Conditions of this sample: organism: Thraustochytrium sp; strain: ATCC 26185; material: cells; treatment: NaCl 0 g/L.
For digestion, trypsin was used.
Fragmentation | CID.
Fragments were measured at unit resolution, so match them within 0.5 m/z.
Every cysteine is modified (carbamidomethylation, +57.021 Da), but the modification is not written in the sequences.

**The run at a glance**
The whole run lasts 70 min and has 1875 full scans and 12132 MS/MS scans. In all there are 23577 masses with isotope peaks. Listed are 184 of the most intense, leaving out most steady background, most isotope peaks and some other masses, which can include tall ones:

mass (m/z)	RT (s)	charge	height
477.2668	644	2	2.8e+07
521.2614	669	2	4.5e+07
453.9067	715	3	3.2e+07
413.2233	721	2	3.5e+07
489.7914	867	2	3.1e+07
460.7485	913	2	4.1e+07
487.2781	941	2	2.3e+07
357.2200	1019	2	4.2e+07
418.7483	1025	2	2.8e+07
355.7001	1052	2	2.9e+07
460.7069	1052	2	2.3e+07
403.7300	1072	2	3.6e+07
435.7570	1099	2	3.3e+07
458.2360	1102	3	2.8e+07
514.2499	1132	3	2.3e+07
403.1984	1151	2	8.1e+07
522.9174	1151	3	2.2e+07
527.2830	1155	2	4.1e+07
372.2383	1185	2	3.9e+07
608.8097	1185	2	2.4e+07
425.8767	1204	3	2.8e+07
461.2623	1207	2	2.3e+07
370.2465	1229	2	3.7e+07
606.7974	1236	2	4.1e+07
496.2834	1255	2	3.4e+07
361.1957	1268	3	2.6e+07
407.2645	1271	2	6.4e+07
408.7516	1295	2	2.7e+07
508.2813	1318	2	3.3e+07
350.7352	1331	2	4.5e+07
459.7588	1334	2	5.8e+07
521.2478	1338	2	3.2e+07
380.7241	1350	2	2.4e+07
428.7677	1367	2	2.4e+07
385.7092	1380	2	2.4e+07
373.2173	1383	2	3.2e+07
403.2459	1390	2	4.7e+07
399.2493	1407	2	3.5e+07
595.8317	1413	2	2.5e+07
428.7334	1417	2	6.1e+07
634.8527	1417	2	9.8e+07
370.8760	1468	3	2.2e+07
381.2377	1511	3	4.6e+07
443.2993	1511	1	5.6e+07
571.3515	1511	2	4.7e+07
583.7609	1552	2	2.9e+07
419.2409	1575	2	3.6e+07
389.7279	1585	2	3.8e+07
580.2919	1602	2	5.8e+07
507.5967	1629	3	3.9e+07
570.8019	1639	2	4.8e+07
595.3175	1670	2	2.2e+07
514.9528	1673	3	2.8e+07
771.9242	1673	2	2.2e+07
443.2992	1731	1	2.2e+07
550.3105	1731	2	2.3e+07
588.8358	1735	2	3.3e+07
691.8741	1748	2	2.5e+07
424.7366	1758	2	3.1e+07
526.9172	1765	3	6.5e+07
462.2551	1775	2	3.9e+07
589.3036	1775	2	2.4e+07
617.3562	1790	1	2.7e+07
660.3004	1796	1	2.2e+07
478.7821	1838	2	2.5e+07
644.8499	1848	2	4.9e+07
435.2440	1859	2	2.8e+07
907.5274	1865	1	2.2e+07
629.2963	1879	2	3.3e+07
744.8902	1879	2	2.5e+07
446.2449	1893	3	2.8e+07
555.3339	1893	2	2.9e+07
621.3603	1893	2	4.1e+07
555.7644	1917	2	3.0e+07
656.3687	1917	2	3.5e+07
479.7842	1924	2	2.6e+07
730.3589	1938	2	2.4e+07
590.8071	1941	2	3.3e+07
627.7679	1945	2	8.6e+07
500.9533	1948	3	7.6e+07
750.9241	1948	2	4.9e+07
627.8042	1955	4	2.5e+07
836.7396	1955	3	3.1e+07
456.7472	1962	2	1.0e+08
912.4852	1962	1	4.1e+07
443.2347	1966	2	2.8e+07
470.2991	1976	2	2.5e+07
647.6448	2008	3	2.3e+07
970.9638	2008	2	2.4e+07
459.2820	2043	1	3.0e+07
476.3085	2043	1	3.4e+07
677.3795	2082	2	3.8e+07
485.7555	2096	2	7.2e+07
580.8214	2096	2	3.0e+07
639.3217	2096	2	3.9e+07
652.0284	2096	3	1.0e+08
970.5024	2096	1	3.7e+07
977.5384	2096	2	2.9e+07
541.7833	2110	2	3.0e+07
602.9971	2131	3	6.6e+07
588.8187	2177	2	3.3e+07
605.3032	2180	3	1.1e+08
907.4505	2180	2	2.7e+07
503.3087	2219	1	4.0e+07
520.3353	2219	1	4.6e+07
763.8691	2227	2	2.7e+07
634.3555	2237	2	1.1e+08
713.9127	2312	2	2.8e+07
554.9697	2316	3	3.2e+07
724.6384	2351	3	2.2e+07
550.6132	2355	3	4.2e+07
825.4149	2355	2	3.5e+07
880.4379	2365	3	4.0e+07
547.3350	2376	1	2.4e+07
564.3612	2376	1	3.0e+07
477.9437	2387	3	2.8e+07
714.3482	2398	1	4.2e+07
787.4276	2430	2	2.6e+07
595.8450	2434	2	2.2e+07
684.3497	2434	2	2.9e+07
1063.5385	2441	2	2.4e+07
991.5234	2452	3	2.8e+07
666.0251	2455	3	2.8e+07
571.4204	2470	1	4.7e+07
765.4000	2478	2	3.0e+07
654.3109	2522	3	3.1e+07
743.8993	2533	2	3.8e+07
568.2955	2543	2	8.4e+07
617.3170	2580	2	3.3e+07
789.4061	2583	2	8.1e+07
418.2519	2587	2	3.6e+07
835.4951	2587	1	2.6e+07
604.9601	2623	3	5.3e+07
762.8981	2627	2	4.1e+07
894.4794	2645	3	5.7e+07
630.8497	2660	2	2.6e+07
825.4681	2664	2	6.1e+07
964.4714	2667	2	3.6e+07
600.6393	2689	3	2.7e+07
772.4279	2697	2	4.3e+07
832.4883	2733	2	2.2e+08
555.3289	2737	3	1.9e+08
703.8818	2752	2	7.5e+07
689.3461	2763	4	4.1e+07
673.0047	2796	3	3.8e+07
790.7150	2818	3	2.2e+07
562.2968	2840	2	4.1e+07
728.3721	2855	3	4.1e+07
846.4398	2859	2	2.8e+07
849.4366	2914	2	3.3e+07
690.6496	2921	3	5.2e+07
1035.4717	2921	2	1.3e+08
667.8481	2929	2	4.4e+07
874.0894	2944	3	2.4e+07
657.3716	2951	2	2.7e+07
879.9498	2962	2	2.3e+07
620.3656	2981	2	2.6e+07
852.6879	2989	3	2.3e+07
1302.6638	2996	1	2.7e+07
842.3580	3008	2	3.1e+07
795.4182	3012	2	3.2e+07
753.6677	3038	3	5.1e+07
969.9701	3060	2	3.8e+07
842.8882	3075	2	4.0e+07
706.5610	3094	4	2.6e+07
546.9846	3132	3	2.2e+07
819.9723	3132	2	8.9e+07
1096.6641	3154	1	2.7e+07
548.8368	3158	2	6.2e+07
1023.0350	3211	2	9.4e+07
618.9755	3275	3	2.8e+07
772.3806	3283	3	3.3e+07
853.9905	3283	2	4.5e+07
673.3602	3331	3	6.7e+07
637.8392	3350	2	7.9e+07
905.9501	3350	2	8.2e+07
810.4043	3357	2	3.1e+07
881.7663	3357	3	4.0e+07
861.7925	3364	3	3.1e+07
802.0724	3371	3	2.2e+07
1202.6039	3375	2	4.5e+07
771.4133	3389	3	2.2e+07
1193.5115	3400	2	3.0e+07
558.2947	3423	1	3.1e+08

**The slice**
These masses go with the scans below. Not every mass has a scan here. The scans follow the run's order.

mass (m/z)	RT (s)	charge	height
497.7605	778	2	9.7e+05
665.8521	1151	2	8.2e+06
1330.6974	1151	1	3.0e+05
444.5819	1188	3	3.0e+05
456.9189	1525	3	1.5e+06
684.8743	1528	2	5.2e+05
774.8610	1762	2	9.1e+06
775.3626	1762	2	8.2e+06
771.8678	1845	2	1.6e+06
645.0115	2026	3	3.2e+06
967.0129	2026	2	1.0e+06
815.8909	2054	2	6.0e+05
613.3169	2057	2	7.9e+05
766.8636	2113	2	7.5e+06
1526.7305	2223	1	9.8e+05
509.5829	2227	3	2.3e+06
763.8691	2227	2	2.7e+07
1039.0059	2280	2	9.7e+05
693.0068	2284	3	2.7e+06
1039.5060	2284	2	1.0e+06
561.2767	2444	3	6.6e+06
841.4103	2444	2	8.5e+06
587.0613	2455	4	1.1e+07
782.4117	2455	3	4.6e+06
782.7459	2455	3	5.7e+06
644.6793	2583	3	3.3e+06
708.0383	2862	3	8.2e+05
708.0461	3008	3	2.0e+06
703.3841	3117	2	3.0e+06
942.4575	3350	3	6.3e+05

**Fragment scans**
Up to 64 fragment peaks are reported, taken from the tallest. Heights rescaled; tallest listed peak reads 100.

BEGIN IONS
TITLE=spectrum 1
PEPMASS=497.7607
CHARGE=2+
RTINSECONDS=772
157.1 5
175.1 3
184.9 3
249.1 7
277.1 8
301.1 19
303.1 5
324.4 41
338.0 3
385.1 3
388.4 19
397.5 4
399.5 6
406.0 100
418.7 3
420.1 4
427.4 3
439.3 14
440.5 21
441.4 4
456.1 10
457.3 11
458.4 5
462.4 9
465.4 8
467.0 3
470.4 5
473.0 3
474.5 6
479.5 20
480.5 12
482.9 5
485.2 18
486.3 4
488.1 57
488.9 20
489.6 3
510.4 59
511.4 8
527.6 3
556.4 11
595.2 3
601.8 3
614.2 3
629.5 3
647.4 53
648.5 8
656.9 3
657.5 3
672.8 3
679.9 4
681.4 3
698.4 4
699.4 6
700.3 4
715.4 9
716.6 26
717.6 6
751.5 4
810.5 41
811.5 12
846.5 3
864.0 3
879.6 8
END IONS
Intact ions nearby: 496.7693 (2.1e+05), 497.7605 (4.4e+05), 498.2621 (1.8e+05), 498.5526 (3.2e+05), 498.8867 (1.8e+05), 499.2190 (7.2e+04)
Leading candidate: AIYHATYR - 0.99
Assigned peaks: 439.3 -> y3 | 510.4 -> y4 | 647.4 -> y5 | 324.4 -> y5++ | 810.5 -> y6 | 406.0 -> y6++ | 462.4 -> y7++ | 485.2 -> b4 | 556.4 -> b5 | 657.5 -> b6 | 457.3 -> a4 | 486.3 -> b4 M+1 | 511.4 -> y4 M+1 | 648.5 -> y5 M+1 | 811.5 -> y6 M+1

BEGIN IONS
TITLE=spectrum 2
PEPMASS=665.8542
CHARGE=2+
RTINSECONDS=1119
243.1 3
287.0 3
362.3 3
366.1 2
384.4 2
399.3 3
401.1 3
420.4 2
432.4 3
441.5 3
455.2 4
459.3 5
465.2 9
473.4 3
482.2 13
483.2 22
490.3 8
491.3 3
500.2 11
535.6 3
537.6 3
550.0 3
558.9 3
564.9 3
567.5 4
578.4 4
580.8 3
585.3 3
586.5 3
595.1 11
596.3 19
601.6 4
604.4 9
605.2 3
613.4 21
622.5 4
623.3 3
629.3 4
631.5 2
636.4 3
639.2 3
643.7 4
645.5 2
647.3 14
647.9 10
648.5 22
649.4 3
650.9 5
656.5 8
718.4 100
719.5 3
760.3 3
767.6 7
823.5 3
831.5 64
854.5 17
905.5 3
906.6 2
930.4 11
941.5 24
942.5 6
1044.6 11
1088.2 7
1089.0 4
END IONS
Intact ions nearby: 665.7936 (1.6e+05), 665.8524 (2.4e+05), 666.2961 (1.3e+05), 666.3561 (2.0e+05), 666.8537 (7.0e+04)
Leading candidate: SAGANVIPSSTGAAK - 0.90
Assigned peaks: 718.4 -> y8 | 831.5 -> y9 | 930.4 -> y10 | 1044.6 -> y11 | 401.1 -> b5 | 500.2 -> b6 | 613.4 -> b7 | 482.2 -> b6-H2O | 483.2 -> b6-NH3 | 596.3 -> b7-NH3 | 719.5 -> y8 M+1

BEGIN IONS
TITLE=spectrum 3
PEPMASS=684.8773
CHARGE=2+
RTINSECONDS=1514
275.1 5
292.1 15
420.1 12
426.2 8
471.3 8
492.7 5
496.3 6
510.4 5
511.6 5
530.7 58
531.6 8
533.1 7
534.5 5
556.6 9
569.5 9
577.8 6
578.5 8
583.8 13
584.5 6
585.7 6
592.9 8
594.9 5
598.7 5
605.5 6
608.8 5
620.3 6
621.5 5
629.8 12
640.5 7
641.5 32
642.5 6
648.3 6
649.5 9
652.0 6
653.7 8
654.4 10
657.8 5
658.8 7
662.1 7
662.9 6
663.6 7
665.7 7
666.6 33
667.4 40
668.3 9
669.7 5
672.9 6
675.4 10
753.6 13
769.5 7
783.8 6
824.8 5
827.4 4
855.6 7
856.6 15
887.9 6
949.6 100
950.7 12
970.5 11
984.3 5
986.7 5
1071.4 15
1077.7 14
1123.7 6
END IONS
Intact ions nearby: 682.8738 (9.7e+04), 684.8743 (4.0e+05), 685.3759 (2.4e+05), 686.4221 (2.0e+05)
Leading candidate: YQQPVGSILHAR - 0.98
Assigned peaks: 496.3 -> y4 | 753.6 -> y7 | 949.6 -> y9 | 1077.7 -> y10 | 292.1 -> b2 | 420.1 -> b3 | 986.7 -> b9 | 1123.7 -> b10 | 275.1 -> b2-NH3 | 950.7 -> y9 M+1

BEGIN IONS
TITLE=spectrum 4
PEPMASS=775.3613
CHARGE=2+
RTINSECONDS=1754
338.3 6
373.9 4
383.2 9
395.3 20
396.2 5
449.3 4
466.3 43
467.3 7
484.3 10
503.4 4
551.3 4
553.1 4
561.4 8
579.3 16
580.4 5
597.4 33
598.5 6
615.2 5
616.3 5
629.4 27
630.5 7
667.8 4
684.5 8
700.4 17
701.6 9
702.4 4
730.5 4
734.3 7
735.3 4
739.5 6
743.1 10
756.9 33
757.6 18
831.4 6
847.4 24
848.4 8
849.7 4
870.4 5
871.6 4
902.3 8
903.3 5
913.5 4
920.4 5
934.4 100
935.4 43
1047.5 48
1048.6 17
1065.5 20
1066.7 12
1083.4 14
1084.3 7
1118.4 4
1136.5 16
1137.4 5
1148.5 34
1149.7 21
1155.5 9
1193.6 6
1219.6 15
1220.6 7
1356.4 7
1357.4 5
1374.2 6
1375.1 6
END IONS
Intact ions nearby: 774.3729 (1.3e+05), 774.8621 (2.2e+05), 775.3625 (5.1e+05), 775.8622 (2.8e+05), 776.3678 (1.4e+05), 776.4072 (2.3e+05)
Leading candidate: AGGGSATLSM(+15.99)AYAGYR selected as M+1 - 0.99
Assigned peaks: 338.3 -> y2 | 395.3 -> y3 | 466.3 -> y4 | 629.4 -> y5 | 700.4 -> y6 | 847.4 -> y7 | 934.4 -> y8 | 1047.5 -> y9 | 1148.5 -> y10 | 1219.6 -> y11 | 739.5 -> y15++ | 615.2 -> b8 | 920.4 -> b11 | 1083.4 -> b12 | 449.3 -> y4-NH3 | 383.2 -> b6-H2O | 484.3 -> b7-H2O | 597.4 -> b8-H2O | 684.5 -> b9-H2O | 831.4 -> b10-H2O | 902.3 -> b11-H2O | 1065.5 -> b12-H2O | 1136.5 -> b13-H2O | 1193.6 -> b14-H2O | 396.2 -> y3 M+1 | 467.3 -> y4 M+1 | 598.5 -> b8-H2O M+1 | 630.5 -> y5 M+1 | 701.6 -> y6 M+1 | 848.4 -> y7 M+1 | 903.3 -> b11-H2O M+1 | 935.4 -> y8 M+1 | 1048.6 -> y9 M+1 | 1066.7 -> b12-H2O M+1 | 1084.3 -> b12 M+1 | 1137.4 -> b13-H2O M+1 | 1149.7 -> y10 M+1 | 1220.6 -> y11 M+1

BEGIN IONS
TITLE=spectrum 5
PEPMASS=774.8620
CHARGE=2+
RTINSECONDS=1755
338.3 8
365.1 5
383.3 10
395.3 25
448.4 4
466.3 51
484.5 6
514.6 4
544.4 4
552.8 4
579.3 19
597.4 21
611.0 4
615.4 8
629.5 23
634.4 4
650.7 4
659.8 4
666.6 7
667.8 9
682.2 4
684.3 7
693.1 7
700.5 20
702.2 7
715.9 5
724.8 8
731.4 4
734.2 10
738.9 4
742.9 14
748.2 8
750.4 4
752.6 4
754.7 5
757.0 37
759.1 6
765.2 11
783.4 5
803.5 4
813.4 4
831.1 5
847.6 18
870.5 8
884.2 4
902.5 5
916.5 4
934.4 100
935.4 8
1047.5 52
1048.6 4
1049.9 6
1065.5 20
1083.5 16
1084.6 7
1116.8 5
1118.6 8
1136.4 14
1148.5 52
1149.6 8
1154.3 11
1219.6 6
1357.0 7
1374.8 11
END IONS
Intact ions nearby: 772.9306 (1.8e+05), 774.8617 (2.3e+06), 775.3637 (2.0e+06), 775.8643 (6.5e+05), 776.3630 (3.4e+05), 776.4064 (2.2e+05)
Leading candidate: AGGGSATLSM(+15.99)AYAGYR - 0.99
Assigned peaks: 338.3 -> y2 | 395.3 -> y3 | 466.3 -> y4 | 629.5 -> y5 | 700.5 -> y6 | 847.6 -> y7 | 934.4 -> y8 | 1047.5 -> y9 | 1148.5 -> y10 | 1219.6 -> y11 | 615.4 -> b8 | 1083.5 -> b12 | 1374.8 -> b15 | 448.4 -> y4-H2O | 916.5 -> y8-H2O | 383.3 -> b6-H2O | 484.5 -> b7-H2O | 597.4 -> b8-H2O | 684.3 -> b9-H2O | 902.5 -> b11-H2O | 1065.5 -> b12-H2O | 1136.4 -> b13-H2O | 935.4 -> y8 M+1 | 1048.6 -> y9 M+1 | 1084.6 -> b12 M+1 | 1149.6 -> y10 M+1

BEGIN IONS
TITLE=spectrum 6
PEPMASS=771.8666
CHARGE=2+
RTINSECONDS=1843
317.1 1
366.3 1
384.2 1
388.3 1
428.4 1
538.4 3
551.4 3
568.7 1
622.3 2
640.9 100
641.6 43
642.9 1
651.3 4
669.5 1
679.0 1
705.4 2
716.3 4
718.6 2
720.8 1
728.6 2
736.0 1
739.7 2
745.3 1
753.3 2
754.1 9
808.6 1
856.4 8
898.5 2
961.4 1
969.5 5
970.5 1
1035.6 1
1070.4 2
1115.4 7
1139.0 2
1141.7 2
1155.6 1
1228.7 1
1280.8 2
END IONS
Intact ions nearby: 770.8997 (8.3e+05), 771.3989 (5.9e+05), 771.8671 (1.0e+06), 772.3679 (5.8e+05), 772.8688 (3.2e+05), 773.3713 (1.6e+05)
Leading candidate: EGAGSATLSM(+15.99)AYAAAR - 0.90
Assigned peaks: 551.4 -> y5 | 856.4 -> y8 | 969.5 -> y9 | 1070.4 -> y10 | 970.5 -> y9 M+1

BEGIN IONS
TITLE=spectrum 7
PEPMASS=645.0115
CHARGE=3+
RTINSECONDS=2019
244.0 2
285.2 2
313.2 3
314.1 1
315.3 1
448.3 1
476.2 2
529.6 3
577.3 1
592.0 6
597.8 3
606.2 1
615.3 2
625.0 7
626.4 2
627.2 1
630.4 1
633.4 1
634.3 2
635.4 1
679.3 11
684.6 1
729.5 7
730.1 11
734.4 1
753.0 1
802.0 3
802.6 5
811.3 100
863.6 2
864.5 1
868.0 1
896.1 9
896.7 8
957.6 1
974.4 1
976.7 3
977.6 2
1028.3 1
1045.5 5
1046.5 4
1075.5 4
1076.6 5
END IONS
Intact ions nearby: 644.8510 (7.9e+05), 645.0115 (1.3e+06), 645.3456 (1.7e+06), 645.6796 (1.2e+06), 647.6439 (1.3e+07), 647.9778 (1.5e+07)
Leading candidate: AAGIYTPTISGQEEALRR - 0.90
Assigned peaks: 1045.5 -> y9 | 679.3 -> y12++ | 729.5 -> y13++ | 811.3 -> y14++ | 896.1 -> y16++ | 597.8 -> y16+++ | 476.2 -> b5 | 285.2 -> a4 | 1046.5 -> y9 M+1

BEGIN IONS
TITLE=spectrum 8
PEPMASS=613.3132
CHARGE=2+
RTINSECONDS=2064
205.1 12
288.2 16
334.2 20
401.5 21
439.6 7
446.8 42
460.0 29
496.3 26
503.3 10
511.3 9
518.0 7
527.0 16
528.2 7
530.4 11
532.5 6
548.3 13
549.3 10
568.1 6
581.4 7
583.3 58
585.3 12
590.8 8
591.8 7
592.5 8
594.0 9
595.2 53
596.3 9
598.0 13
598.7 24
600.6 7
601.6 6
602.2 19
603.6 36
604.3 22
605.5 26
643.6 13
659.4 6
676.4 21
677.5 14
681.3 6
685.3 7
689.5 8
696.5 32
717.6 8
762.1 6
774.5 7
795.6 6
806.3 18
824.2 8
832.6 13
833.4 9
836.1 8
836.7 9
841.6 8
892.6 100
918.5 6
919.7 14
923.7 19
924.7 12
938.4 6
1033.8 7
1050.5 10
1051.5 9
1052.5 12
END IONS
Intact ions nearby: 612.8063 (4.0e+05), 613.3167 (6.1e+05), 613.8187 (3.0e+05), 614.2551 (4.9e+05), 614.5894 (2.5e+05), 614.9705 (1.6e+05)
Leading candidate: FGEPVISGYTR - 0.99
Assigned peaks: 496.3 -> y4 | 583.3 -> y5 | 696.5 -> y6 | 795.6 -> y7 | 892.6 -> y8 | 446.8 -> y8++ | 511.3 -> y9++ | 205.1 -> b2 | 334.2 -> b3 | 530.4 -> b5 | 604.3 -> parent-H2O++

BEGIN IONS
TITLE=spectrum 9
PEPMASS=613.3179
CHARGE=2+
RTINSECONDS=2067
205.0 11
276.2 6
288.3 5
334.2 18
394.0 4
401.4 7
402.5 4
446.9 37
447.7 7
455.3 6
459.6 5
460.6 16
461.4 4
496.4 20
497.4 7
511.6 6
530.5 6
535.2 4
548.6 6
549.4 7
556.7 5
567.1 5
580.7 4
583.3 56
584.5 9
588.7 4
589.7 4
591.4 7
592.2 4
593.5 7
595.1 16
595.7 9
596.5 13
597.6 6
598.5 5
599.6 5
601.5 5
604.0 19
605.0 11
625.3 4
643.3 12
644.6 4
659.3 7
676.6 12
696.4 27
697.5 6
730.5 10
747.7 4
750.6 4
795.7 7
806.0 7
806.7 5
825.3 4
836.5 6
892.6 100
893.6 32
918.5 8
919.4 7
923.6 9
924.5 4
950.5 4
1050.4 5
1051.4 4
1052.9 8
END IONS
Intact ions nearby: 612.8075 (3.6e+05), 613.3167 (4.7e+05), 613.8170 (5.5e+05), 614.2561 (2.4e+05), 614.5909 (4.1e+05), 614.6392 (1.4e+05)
The same precursor as scan 8 and at about the same time. Shared peaks include scan 8's b2, b3, b5, y4, y5, y6, y8 and y8++.
Leading candidate: FGEPVISGYTR - 0.99
Assigned peaks: 276.2 -> y2 | 496.4 -> y4 | 583.3 -> y5 | 696.4 -> y6 | 892.6 -> y8 | 446.9 -> y8++ | 205.0 -> b2 | 334.2 -> b3 | 530.5 -> b5 | 643.3 -> b6 | 730.5 -> b7 | 950.5 -> b9 | 625.3 -> b6-H2O | 497.4 -> y4 M+1 | 584.5 -> y5 M+1 | 697.5 -> y6 M+1 | 893.6 -> y8 M+1

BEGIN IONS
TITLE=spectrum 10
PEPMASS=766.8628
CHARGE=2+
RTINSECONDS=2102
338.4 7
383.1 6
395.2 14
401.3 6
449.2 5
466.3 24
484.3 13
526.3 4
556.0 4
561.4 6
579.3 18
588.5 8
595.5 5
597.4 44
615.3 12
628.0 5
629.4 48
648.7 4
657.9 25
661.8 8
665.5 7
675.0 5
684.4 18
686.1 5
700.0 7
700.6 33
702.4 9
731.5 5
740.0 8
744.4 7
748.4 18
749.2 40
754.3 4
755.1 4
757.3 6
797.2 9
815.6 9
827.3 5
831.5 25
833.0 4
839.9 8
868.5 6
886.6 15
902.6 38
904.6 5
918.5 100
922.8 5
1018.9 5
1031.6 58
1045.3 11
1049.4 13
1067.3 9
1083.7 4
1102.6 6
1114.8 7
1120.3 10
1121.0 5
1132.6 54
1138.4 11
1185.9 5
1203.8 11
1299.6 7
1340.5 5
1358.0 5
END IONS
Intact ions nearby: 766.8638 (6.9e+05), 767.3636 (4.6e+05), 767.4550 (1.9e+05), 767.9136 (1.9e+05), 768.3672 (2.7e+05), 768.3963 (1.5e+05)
Against scan 5, the neutral mass is about 16.00 Da lighter. Recurring here: scan 5's b8, y2, y3, y4 and y5. Moved by the same mass: that scan's y7 to 831.5, y8 to 918.5, y9 to 1031.6, y10 to 1132.6, y11 to 1203.8.
Leading candidate: AGGGSATLSMAYAGYR - 0.99
Assigned peaks: 338.4 -> y2 | 395.2 -> y3 | 466.3 -> y4 | 629.4 -> y5 | 831.5 -> y7 | 918.5 -> y8 | 1031.6 -> y9 | 1132.6 -> y10 | 1203.8 -> y11 | 731.5 -> y15++ | 401.3 -> b6 | 615.3 -> b8 | 702.4 -> b9 | 904.6 -> b11 | 1138.4 -> b13 | 449.2 -> y4-NH3 | 484.3 -> b7-H2O | 597.4 -> b8-H2O | 684.4 -> b9-H2O | 886.6 -> b11-H2O

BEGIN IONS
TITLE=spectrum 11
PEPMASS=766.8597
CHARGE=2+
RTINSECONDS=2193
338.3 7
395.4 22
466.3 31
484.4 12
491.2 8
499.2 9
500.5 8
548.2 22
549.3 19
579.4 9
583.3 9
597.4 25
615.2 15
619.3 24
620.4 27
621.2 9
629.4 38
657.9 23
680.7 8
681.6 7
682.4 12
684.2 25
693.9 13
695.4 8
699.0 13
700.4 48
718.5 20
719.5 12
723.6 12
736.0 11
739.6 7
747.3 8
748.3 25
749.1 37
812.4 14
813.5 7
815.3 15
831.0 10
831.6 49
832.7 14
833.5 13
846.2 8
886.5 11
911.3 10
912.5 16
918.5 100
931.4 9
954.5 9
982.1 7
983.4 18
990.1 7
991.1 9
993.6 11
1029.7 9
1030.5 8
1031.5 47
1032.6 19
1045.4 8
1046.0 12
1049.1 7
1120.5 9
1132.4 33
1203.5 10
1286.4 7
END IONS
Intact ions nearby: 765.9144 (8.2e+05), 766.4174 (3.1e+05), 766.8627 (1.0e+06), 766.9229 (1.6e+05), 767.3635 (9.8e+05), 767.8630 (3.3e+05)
Same precursor as scan 10, but 2 min later. Shared peaks include scan 10's y3, y4, y5, y7, y8, y9, y10 and y11.
Leading candidate: AGGGSATLSMAYAGYR - 0.99
Assigned peaks: 338.3 -> y2 | 395.4 -> y3 | 466.3 -> y4 | 629.4 -> y5 | 700.4 -> y6 | 831.6 -> y7 | 918.5 -> y8 | 1031.5 -> y9 | 1132.4 -> y10 | 1203.5 -> y11 | 615.2 -> b8 | 682.4 -> y6-H2O | 484.4 -> b7-H2O | 597.4 -> b8-H2O | 815.3 -> b10-H2O | 886.5 -> b11-H2O | 1120.5 -> b13-H2O | 832.7 -> y7 M+1 | 1032.6 -> y9 M+1

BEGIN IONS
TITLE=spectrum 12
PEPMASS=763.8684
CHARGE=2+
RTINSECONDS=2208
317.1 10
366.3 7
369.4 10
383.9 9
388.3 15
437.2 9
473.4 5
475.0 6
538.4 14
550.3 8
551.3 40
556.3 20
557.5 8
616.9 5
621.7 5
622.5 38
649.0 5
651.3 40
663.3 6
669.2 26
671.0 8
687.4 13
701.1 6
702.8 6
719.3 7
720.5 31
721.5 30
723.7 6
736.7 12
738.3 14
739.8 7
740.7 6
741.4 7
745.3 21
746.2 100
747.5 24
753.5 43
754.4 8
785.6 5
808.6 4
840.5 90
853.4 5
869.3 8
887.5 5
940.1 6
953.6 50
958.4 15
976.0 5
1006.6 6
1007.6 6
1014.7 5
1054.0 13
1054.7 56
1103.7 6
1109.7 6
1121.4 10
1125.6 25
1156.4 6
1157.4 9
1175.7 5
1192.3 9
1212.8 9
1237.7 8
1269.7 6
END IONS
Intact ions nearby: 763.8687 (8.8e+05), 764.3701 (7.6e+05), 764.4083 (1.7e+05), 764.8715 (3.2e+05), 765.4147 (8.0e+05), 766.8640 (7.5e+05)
Compared with scan 6, the neutral mass is about 16.00 Da lighter. Shared peaks include scan 6's y5. Moved by the same mass: that scan's y8 to 840.5, y9 to 953.6, y10 to 1054.7.
Leading candidate: EGAGSATLSMAYAAAR - 0.99
Assigned peaks: 388.3 -> y4 | 551.3 -> y5 | 622.5 -> y6 | 753.5 -> y7 | 840.5 -> y8 | 953.6 -> y9 | 1054.7 -> y10 | 1125.6 -> y11 | 1212.8 -> y12 | 1269.7 -> y13 | 671.0 -> y14++ | 473.4 -> b6 | 687.4 -> b8 | 556.3 -> b7-H2O | 887.5 -> b10-H2O | 958.4 -> b11-H2O | 754.4 -> y7 M+1

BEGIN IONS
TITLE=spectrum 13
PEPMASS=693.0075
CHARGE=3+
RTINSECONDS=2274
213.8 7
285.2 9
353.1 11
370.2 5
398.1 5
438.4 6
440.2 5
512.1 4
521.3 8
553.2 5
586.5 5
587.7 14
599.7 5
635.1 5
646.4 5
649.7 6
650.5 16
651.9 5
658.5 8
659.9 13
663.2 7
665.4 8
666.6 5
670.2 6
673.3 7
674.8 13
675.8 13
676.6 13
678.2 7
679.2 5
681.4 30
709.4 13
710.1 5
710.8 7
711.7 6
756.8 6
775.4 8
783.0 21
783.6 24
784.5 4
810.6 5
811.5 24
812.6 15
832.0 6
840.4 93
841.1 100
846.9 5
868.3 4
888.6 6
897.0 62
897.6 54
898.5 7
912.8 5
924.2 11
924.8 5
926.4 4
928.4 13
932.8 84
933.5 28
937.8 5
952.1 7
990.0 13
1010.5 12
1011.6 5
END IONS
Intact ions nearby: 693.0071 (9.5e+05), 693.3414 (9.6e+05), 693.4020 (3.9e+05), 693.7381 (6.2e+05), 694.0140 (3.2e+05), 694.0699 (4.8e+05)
Leading candidate: VNAIDFDEYPTTSAIHQR - 0.99
Assigned peaks: 440.2 -> y3 | 553.2 -> y4 | 1010.5 -> y9 | 587.7 -> y10++ | 651.9 -> y11++ | 709.4 -> y12++ | 783.0 -> y13++ | 840.4 -> y14++ | 897.0 -> y15++ | 932.8 -> y16++ | 285.2 -> b3 | 398.1 -> b4 | 775.4 -> b7 | 952.1 -> b17++ | 674.8 -> b12-H2O++ | 1011.6 -> y9 M+1

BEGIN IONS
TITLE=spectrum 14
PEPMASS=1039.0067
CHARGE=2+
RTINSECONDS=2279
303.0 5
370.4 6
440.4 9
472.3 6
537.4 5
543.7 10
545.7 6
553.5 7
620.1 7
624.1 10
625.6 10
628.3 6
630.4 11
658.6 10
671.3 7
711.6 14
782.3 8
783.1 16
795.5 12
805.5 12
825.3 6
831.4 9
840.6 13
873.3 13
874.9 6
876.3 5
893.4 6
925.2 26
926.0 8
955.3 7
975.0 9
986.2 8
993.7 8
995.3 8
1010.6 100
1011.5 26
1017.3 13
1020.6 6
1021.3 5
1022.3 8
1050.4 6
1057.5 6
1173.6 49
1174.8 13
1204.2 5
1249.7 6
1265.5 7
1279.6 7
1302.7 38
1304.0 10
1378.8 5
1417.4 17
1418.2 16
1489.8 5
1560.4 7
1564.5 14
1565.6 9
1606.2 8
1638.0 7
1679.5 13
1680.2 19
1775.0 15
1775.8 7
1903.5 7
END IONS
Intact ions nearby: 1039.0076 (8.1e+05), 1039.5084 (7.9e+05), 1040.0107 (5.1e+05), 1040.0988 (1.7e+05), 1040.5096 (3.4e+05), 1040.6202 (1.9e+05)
Same neutral mass as scan 13, at another charge and at about the same time. Shared peaks include that scan's y3, y4, y9, y13++ and y14++.
Leading candidate: VNAIDFDEYPTTSAIHQR - 0.99
Assigned peaks: 303.0 -> y2 | 440.4 -> y3 | 553.5 -> y4 | 624.1 -> y5 | 711.6 -> y6 | 1010.6 -> y9 | 1173.6 -> y10 | 1302.7 -> y11 | 1564.5 -> y13 | 783.1 -> y13++ | 1679.5 -> y14 | 840.6 -> y14++ | 1265.5 -> b11 | 1638.0 -> b15 | 795.5 -> y7-NH3 | 993.7 -> y9-NH3 | 831.4 -> y14-H2O++ | 1050.4 -> b9-NH3 | 370.4 -> a4 | 876.3 -> a8 | 1775.0 -> b16 or y15-H2O | 1011.5 -> y9 M+1 | 1565.6 -> y13 M+1

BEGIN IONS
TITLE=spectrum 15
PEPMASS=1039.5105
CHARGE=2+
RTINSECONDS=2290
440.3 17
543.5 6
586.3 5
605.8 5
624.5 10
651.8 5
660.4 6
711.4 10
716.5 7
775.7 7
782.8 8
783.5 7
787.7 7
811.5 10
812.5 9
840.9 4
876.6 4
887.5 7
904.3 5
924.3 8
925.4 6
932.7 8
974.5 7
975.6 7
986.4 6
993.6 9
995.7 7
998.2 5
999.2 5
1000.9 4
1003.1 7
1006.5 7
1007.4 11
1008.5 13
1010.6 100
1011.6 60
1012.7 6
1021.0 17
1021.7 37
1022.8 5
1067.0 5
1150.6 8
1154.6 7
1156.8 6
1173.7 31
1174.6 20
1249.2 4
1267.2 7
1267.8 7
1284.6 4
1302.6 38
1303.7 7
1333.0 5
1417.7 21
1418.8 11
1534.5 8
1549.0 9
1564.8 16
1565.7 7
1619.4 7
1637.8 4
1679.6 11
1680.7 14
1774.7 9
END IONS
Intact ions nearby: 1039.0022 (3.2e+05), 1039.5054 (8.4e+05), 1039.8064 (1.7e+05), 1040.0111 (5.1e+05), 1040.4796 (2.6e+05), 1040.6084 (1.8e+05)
Leading candidate: VNAIDFDEYPTTSAIHQR selected as M+1 - 0.99
Assigned peaks: 440.3 -> y3 | 624.5 -> y5 | 711.4 -> y6 | 812.5 -> y7 | 1010.6 -> y9 | 1173.7 -> y10 | 1302.6 -> y11 | 651.8 -> y11++ | 1417.7 -> y12 | 1564.8 -> y13 | 782.8 -> y13++ | 1679.6 -> y14 | 932.7 -> y16++ | 660.4 -> b6 | 904.3 -> b8 | 1637.8 -> b15 | 993.6 -> y9-NH3 | 1284.6 -> y11-H2O | 887.5 -> b8-NH3 | 876.6 -> a8 | 1011.6 -> y9 M+1 | 1174.6 -> y10 M+1 | 1303.7 -> y11 M+1 | 1418.8 -> y12 M+1 | 1565.7 -> y13 M+1 | 1680.7 -> y14 M+1

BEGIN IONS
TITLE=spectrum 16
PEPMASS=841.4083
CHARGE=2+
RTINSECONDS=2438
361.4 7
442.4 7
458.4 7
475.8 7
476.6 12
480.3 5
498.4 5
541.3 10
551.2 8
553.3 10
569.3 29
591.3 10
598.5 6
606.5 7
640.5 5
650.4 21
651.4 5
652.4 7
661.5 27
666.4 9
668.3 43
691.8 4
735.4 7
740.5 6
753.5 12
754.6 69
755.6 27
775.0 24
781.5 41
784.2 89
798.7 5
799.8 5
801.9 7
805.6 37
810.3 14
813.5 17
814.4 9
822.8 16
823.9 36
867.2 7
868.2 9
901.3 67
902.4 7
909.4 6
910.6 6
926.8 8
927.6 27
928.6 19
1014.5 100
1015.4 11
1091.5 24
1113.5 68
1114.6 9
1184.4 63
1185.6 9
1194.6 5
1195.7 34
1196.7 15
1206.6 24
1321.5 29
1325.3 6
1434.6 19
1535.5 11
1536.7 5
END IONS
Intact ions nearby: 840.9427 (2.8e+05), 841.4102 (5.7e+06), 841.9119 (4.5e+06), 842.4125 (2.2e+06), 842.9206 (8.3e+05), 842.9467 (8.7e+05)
Leading candidate: DSGTHAVIFYDDLTK - 0.99
Assigned peaks: 476.6 -> y4 | 591.3 -> y5 | 754.6 -> y6 | 901.3 -> y7 | 1014.5 -> y8 | 1113.5 -> y9 | 1184.4 -> y10 | 740.5 -> y13++ | 784.2 -> y14++ | 498.4 -> b5 | 569.3 -> b6 | 668.3 -> b7 | 781.5 -> b8 | 1091.5 -> b10 | 1206.6 -> b11 | 1434.6 -> b13 | 1535.5 -> b14 | 458.4 -> y4-H2O | 442.4 -> y7-H2O++ | 775.0 -> y14-H2O++ | 480.3 -> b5-H2O | 551.2 -> b6-H2O | 650.4 -> b7-H2O | 910.6 -> b9-H2O | 541.3 -> a6 | 640.5 -> a7 | 753.5 -> a8 | 661.5 -> y11++ or b12++ | 1321.5 -> b12 or y11 | 651.4 -> b7-H2O M+1 | 755.6 -> y6 M+1 | 902.4 -> y7 M+1 | 1015.4 -> y8 M+1 | 1114.6 -> y9 M+1 | 1185.6 -> y10 M+1 | 1536.7 -> b14 M+1

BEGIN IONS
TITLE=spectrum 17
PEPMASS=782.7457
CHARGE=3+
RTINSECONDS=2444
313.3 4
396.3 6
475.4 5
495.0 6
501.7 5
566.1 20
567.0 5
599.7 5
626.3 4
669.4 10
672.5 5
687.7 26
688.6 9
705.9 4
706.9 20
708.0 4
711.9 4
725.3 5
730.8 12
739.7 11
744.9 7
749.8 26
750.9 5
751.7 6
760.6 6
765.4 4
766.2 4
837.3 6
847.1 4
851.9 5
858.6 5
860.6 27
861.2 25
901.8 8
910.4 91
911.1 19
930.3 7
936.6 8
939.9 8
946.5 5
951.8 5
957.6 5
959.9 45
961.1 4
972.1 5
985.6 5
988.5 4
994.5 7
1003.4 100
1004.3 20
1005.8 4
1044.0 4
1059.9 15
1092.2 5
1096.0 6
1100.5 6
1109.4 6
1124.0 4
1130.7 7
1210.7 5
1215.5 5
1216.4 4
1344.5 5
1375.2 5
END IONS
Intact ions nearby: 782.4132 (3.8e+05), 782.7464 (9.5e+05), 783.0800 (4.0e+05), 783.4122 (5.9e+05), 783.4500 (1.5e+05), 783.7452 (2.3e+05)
Leading candidate: VGALSVVCADKDEAARVESQ(+0.98)LK - 0.60; or VGALSVVCADKDEAARVESQLK selected as M+1 - 0.30
Assigned peaks (top candidate): 860.6 -> y7 | 687.7 -> y12++ | 861.2 -> y15++ | 910.4 -> y16++ | 959.9 -> y17++ | 1003.4 -> y18++ | 669.4 -> y18+++ | 1059.9 -> y19++ | 730.8 -> y20+++ | 1124.0 -> y21++ | 749.8 -> y21+++ | 626.3 -> b7 | 1215.5 -> b12 | 1044.0 -> b20++ | 985.6 -> y9-NH3 | 901.8 -> y16-H2O++ or y16-NH3++ | 1216.4 -> b12 M+1

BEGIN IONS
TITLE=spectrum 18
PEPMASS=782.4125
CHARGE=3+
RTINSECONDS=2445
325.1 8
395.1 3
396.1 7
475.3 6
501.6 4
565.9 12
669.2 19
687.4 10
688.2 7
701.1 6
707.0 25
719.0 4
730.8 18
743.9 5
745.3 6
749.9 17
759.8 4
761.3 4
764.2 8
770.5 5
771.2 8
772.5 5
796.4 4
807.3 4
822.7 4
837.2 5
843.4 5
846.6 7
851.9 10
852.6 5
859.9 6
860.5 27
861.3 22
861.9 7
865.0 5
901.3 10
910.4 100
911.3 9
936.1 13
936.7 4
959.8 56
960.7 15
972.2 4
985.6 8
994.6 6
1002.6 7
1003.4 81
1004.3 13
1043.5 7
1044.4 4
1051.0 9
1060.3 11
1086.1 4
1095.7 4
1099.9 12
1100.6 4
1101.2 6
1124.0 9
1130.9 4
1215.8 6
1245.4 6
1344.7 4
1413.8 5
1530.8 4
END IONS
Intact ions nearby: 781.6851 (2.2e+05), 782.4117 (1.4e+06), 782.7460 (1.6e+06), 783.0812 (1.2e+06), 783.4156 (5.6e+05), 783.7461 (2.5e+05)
Leading candidate: VGALSVVCADKDEAARVESQLK - 0.99
Assigned peaks: 475.3 -> y4 | 565.9 -> y10++ | 687.4 -> y12++ | 860.5 -> y15++ | 910.4 -> y16++ | 959.8 -> y17++ | 1003.4 -> y18++ | 669.2 -> y18+++ | 707.0 -> y19+++ | 730.8 -> y20+++ | 1124.0 -> y21++ | 1100.6 -> b11 | 1215.8 -> b12 | 1344.7 -> b13 | 936.1 -> b18++ | 1043.5 -> b20++ | 1099.9 -> b21++ | 851.9 -> y15-NH3++ or y15-H2O++ | 901.3 -> y16-H2O++ or y16-NH3++

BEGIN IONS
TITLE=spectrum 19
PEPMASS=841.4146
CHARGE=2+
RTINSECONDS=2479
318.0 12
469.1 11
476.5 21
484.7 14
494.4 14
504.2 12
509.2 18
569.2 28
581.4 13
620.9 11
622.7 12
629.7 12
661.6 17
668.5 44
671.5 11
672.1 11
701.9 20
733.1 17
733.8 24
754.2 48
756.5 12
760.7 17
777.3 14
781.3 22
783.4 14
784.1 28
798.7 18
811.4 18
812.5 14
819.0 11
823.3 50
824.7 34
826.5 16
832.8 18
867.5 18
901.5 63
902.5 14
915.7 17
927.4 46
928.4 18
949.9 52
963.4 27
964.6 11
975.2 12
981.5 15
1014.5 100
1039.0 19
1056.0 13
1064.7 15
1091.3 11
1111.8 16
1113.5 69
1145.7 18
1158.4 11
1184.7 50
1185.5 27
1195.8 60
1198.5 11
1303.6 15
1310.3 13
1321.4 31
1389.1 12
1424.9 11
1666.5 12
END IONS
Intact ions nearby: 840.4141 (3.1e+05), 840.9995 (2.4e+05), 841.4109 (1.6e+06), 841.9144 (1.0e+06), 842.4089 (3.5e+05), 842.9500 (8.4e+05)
Same precursor as scan 16. Recurring here: scan 16's b8, b10, y6, y7, y8, y9, y10 and y14++.
Leading candidate: DSGTHAVIFYDDLTK - 0.99
Assigned peaks: 754.2 -> y6 | 901.5 -> y7 | 1014.5 -> y8 | 1113.5 -> y9 | 1184.7 -> y10 | 784.1 -> y14++ | 569.2 -> b6 | 668.5 -> b7 | 781.3 -> b8 | 1091.3 -> b10 | 661.6 -> y11++ or b12++ | 1303.6 -> b12-H2O or y11-H2O | 1321.4 -> b12 or y11 | 902.5 -> y7 M+1 | 1185.5 -> y10 M+1

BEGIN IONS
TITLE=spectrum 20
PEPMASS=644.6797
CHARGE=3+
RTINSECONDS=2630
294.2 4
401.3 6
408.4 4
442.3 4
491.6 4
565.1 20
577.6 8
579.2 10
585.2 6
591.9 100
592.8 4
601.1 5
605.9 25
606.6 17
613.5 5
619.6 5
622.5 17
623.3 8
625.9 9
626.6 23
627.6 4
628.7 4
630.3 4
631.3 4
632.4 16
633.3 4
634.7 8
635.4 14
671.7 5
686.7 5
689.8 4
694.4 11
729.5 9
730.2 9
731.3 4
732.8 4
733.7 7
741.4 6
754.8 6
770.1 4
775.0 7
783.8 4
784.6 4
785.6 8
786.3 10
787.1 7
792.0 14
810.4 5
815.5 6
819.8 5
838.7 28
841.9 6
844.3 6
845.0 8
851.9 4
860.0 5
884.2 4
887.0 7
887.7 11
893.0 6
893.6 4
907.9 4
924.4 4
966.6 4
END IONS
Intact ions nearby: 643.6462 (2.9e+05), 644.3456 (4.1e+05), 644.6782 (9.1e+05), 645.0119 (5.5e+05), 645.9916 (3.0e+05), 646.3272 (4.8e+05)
Leading candidate: KTGPPAETIADEAALTAFK selected as M+1 - 0.98
Assigned peaks: 294.2 -> y2 | 579.2 -> y5 | 625.9 -> y12++ | 966.6 -> b10 | 605.9 -> b12++ | 632.4 -> y6-H2O or b13-H2O++

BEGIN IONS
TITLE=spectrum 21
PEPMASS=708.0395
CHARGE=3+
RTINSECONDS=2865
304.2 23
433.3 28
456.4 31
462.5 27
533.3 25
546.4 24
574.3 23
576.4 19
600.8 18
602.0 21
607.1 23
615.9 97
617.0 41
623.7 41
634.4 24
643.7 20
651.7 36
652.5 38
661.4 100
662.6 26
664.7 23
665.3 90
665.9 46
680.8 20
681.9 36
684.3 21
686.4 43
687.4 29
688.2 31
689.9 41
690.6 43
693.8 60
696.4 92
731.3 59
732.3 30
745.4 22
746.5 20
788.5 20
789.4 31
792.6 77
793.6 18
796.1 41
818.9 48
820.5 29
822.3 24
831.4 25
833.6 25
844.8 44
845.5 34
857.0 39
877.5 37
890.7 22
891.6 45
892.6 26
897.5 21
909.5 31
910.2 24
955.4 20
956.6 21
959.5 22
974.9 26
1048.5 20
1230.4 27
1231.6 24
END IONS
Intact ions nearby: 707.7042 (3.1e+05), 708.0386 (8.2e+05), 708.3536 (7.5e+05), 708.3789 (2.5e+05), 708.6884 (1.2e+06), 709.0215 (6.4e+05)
Leading candidate: VLLQYKGEDLAVMDIEER selected as M+1 - 0.98
Assigned peaks: 304.2 -> y2 | 433.3 -> y3 | 546.4 -> y4 | 661.4 -> y5 | 792.6 -> y6 | 891.6 -> y7 | 955.4 -> y16++ | 745.4 -> b6 | 615.9 -> b11++ | 665.3 -> b12++ | 731.3 -> b13++ | 788.5 -> b14++ | 909.5 -> b16++ | 607.1 -> b11-H2O++ | 662.6 -> y5 M+1 | 793.6 -> y6 M+1 | 892.6 -> y7 M+1

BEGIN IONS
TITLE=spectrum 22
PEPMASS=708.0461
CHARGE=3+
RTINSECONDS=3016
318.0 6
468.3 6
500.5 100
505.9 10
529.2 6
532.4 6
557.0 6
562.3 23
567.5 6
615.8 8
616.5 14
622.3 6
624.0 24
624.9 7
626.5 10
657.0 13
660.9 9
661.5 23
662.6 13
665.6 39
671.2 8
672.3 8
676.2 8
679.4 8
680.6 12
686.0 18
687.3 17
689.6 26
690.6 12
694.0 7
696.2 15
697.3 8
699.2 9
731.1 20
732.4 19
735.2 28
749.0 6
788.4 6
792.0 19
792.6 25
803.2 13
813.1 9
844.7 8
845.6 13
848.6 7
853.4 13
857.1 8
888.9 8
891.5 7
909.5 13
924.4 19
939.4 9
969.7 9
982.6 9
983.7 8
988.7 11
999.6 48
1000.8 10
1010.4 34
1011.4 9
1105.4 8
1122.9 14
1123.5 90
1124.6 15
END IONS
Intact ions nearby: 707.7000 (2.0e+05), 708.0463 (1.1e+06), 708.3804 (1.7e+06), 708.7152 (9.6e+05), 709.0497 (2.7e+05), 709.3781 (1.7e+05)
Leading candidate: VLLQYKGEDLAVMDIEER selected as M+1 - 0.50
Assigned peaks: 661.5 -> y5 | 792.6 -> y6 | 891.5 -> y7 | 557.0 -> y14+++ | 665.6 -> b12++ | 731.1 -> b13++ | 909.5 -> b16++

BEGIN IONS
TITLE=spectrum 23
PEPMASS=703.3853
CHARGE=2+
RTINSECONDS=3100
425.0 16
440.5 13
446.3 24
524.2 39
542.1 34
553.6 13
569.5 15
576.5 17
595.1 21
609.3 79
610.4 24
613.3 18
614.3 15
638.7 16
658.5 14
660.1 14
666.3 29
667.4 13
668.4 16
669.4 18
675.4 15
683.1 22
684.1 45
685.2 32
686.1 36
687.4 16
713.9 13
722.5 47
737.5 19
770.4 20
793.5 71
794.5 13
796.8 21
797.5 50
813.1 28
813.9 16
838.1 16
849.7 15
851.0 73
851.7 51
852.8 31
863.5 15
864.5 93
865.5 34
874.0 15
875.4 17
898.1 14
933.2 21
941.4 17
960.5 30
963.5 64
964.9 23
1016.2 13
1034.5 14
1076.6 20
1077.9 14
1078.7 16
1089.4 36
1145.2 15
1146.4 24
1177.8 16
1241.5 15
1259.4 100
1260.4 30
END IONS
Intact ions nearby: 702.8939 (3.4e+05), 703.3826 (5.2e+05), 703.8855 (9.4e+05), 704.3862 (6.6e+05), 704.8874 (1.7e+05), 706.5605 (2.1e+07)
Leading candidate: EAEIVAALYEGIK - 0.99
Assigned peaks: 446.3 -> y4 | 609.3 -> y5 | 722.5 -> y6 | 793.5 -> y7 | 864.5 -> y8 | 963.5 -> y9 | 1076.6 -> y10 | 542.1 -> b5 | 613.3 -> b6 | 684.1 -> b7 | 797.5 -> b8 | 960.5 -> b9 | 1089.4 -> b10 | 1146.4 -> b11 | 1259.4 -> b12 | 524.2 -> b5-H2O | 666.3 -> b7-H2O | 610.4 -> y5 M+1 | 667.4 -> b7-H2O M+1 | 794.5 -> y7 M+1 | 865.5 -> y8 M+1 | 1260.4 -> b12 M+1

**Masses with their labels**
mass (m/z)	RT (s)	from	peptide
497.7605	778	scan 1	AIYHATYR
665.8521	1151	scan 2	SAGANVIPSSTGAAK
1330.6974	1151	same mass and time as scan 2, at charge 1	SAGANVIPSSTGAAK
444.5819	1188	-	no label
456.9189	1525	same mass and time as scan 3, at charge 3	YQQPVGSILHAR
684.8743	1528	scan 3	YQQPVGSILHAR
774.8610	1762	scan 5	AGGGSATLSM(+15.99)AYAGYR
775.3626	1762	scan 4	AGGGSATLSM(+15.99)AYAGYR selected as M+1
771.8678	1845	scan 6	EGAGSATLSM(+15.99)AYAAAR
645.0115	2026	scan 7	AAGIYTPTISGQEEALRR
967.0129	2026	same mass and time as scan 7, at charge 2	AAGIYTPTISGQEEALRR
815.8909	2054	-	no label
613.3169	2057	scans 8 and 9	FGEPVISGYTR
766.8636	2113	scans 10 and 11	AGGGSATLSMAYAGYR
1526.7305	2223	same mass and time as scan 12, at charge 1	EGAGSATLSMAYAAAR
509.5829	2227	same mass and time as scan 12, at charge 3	EGAGSATLSMAYAAAR
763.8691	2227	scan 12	EGAGSATLSMAYAAAR
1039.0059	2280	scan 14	VNAIDFDEYPTTSAIHQR
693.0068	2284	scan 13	VNAIDFDEYPTTSAIHQR
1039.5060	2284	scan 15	VNAIDFDEYPTTSAIHQR selected as M+1
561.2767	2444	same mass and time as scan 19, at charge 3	DSGTHAVIFYDDLTK
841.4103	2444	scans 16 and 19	DSGTHAVIFYDDLTK
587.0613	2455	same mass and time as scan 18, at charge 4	VGALSVVCADKDEAARVESQLK
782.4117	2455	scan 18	VGALSVVCADKDEAARVESQLK
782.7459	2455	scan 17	VGALSVVCADKDEAARVESQ(+0.98)LK (uncertain)
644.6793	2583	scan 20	KTGPPAETIADEAALTAFK selected as M+1
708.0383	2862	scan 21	VLLQYKGEDLAVMDIEER selected as M+1
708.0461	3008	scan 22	VLLQYKGEDLAVMDIEER selected as M+1 (uncertain)
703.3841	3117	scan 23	EAEIVAALYEGIK
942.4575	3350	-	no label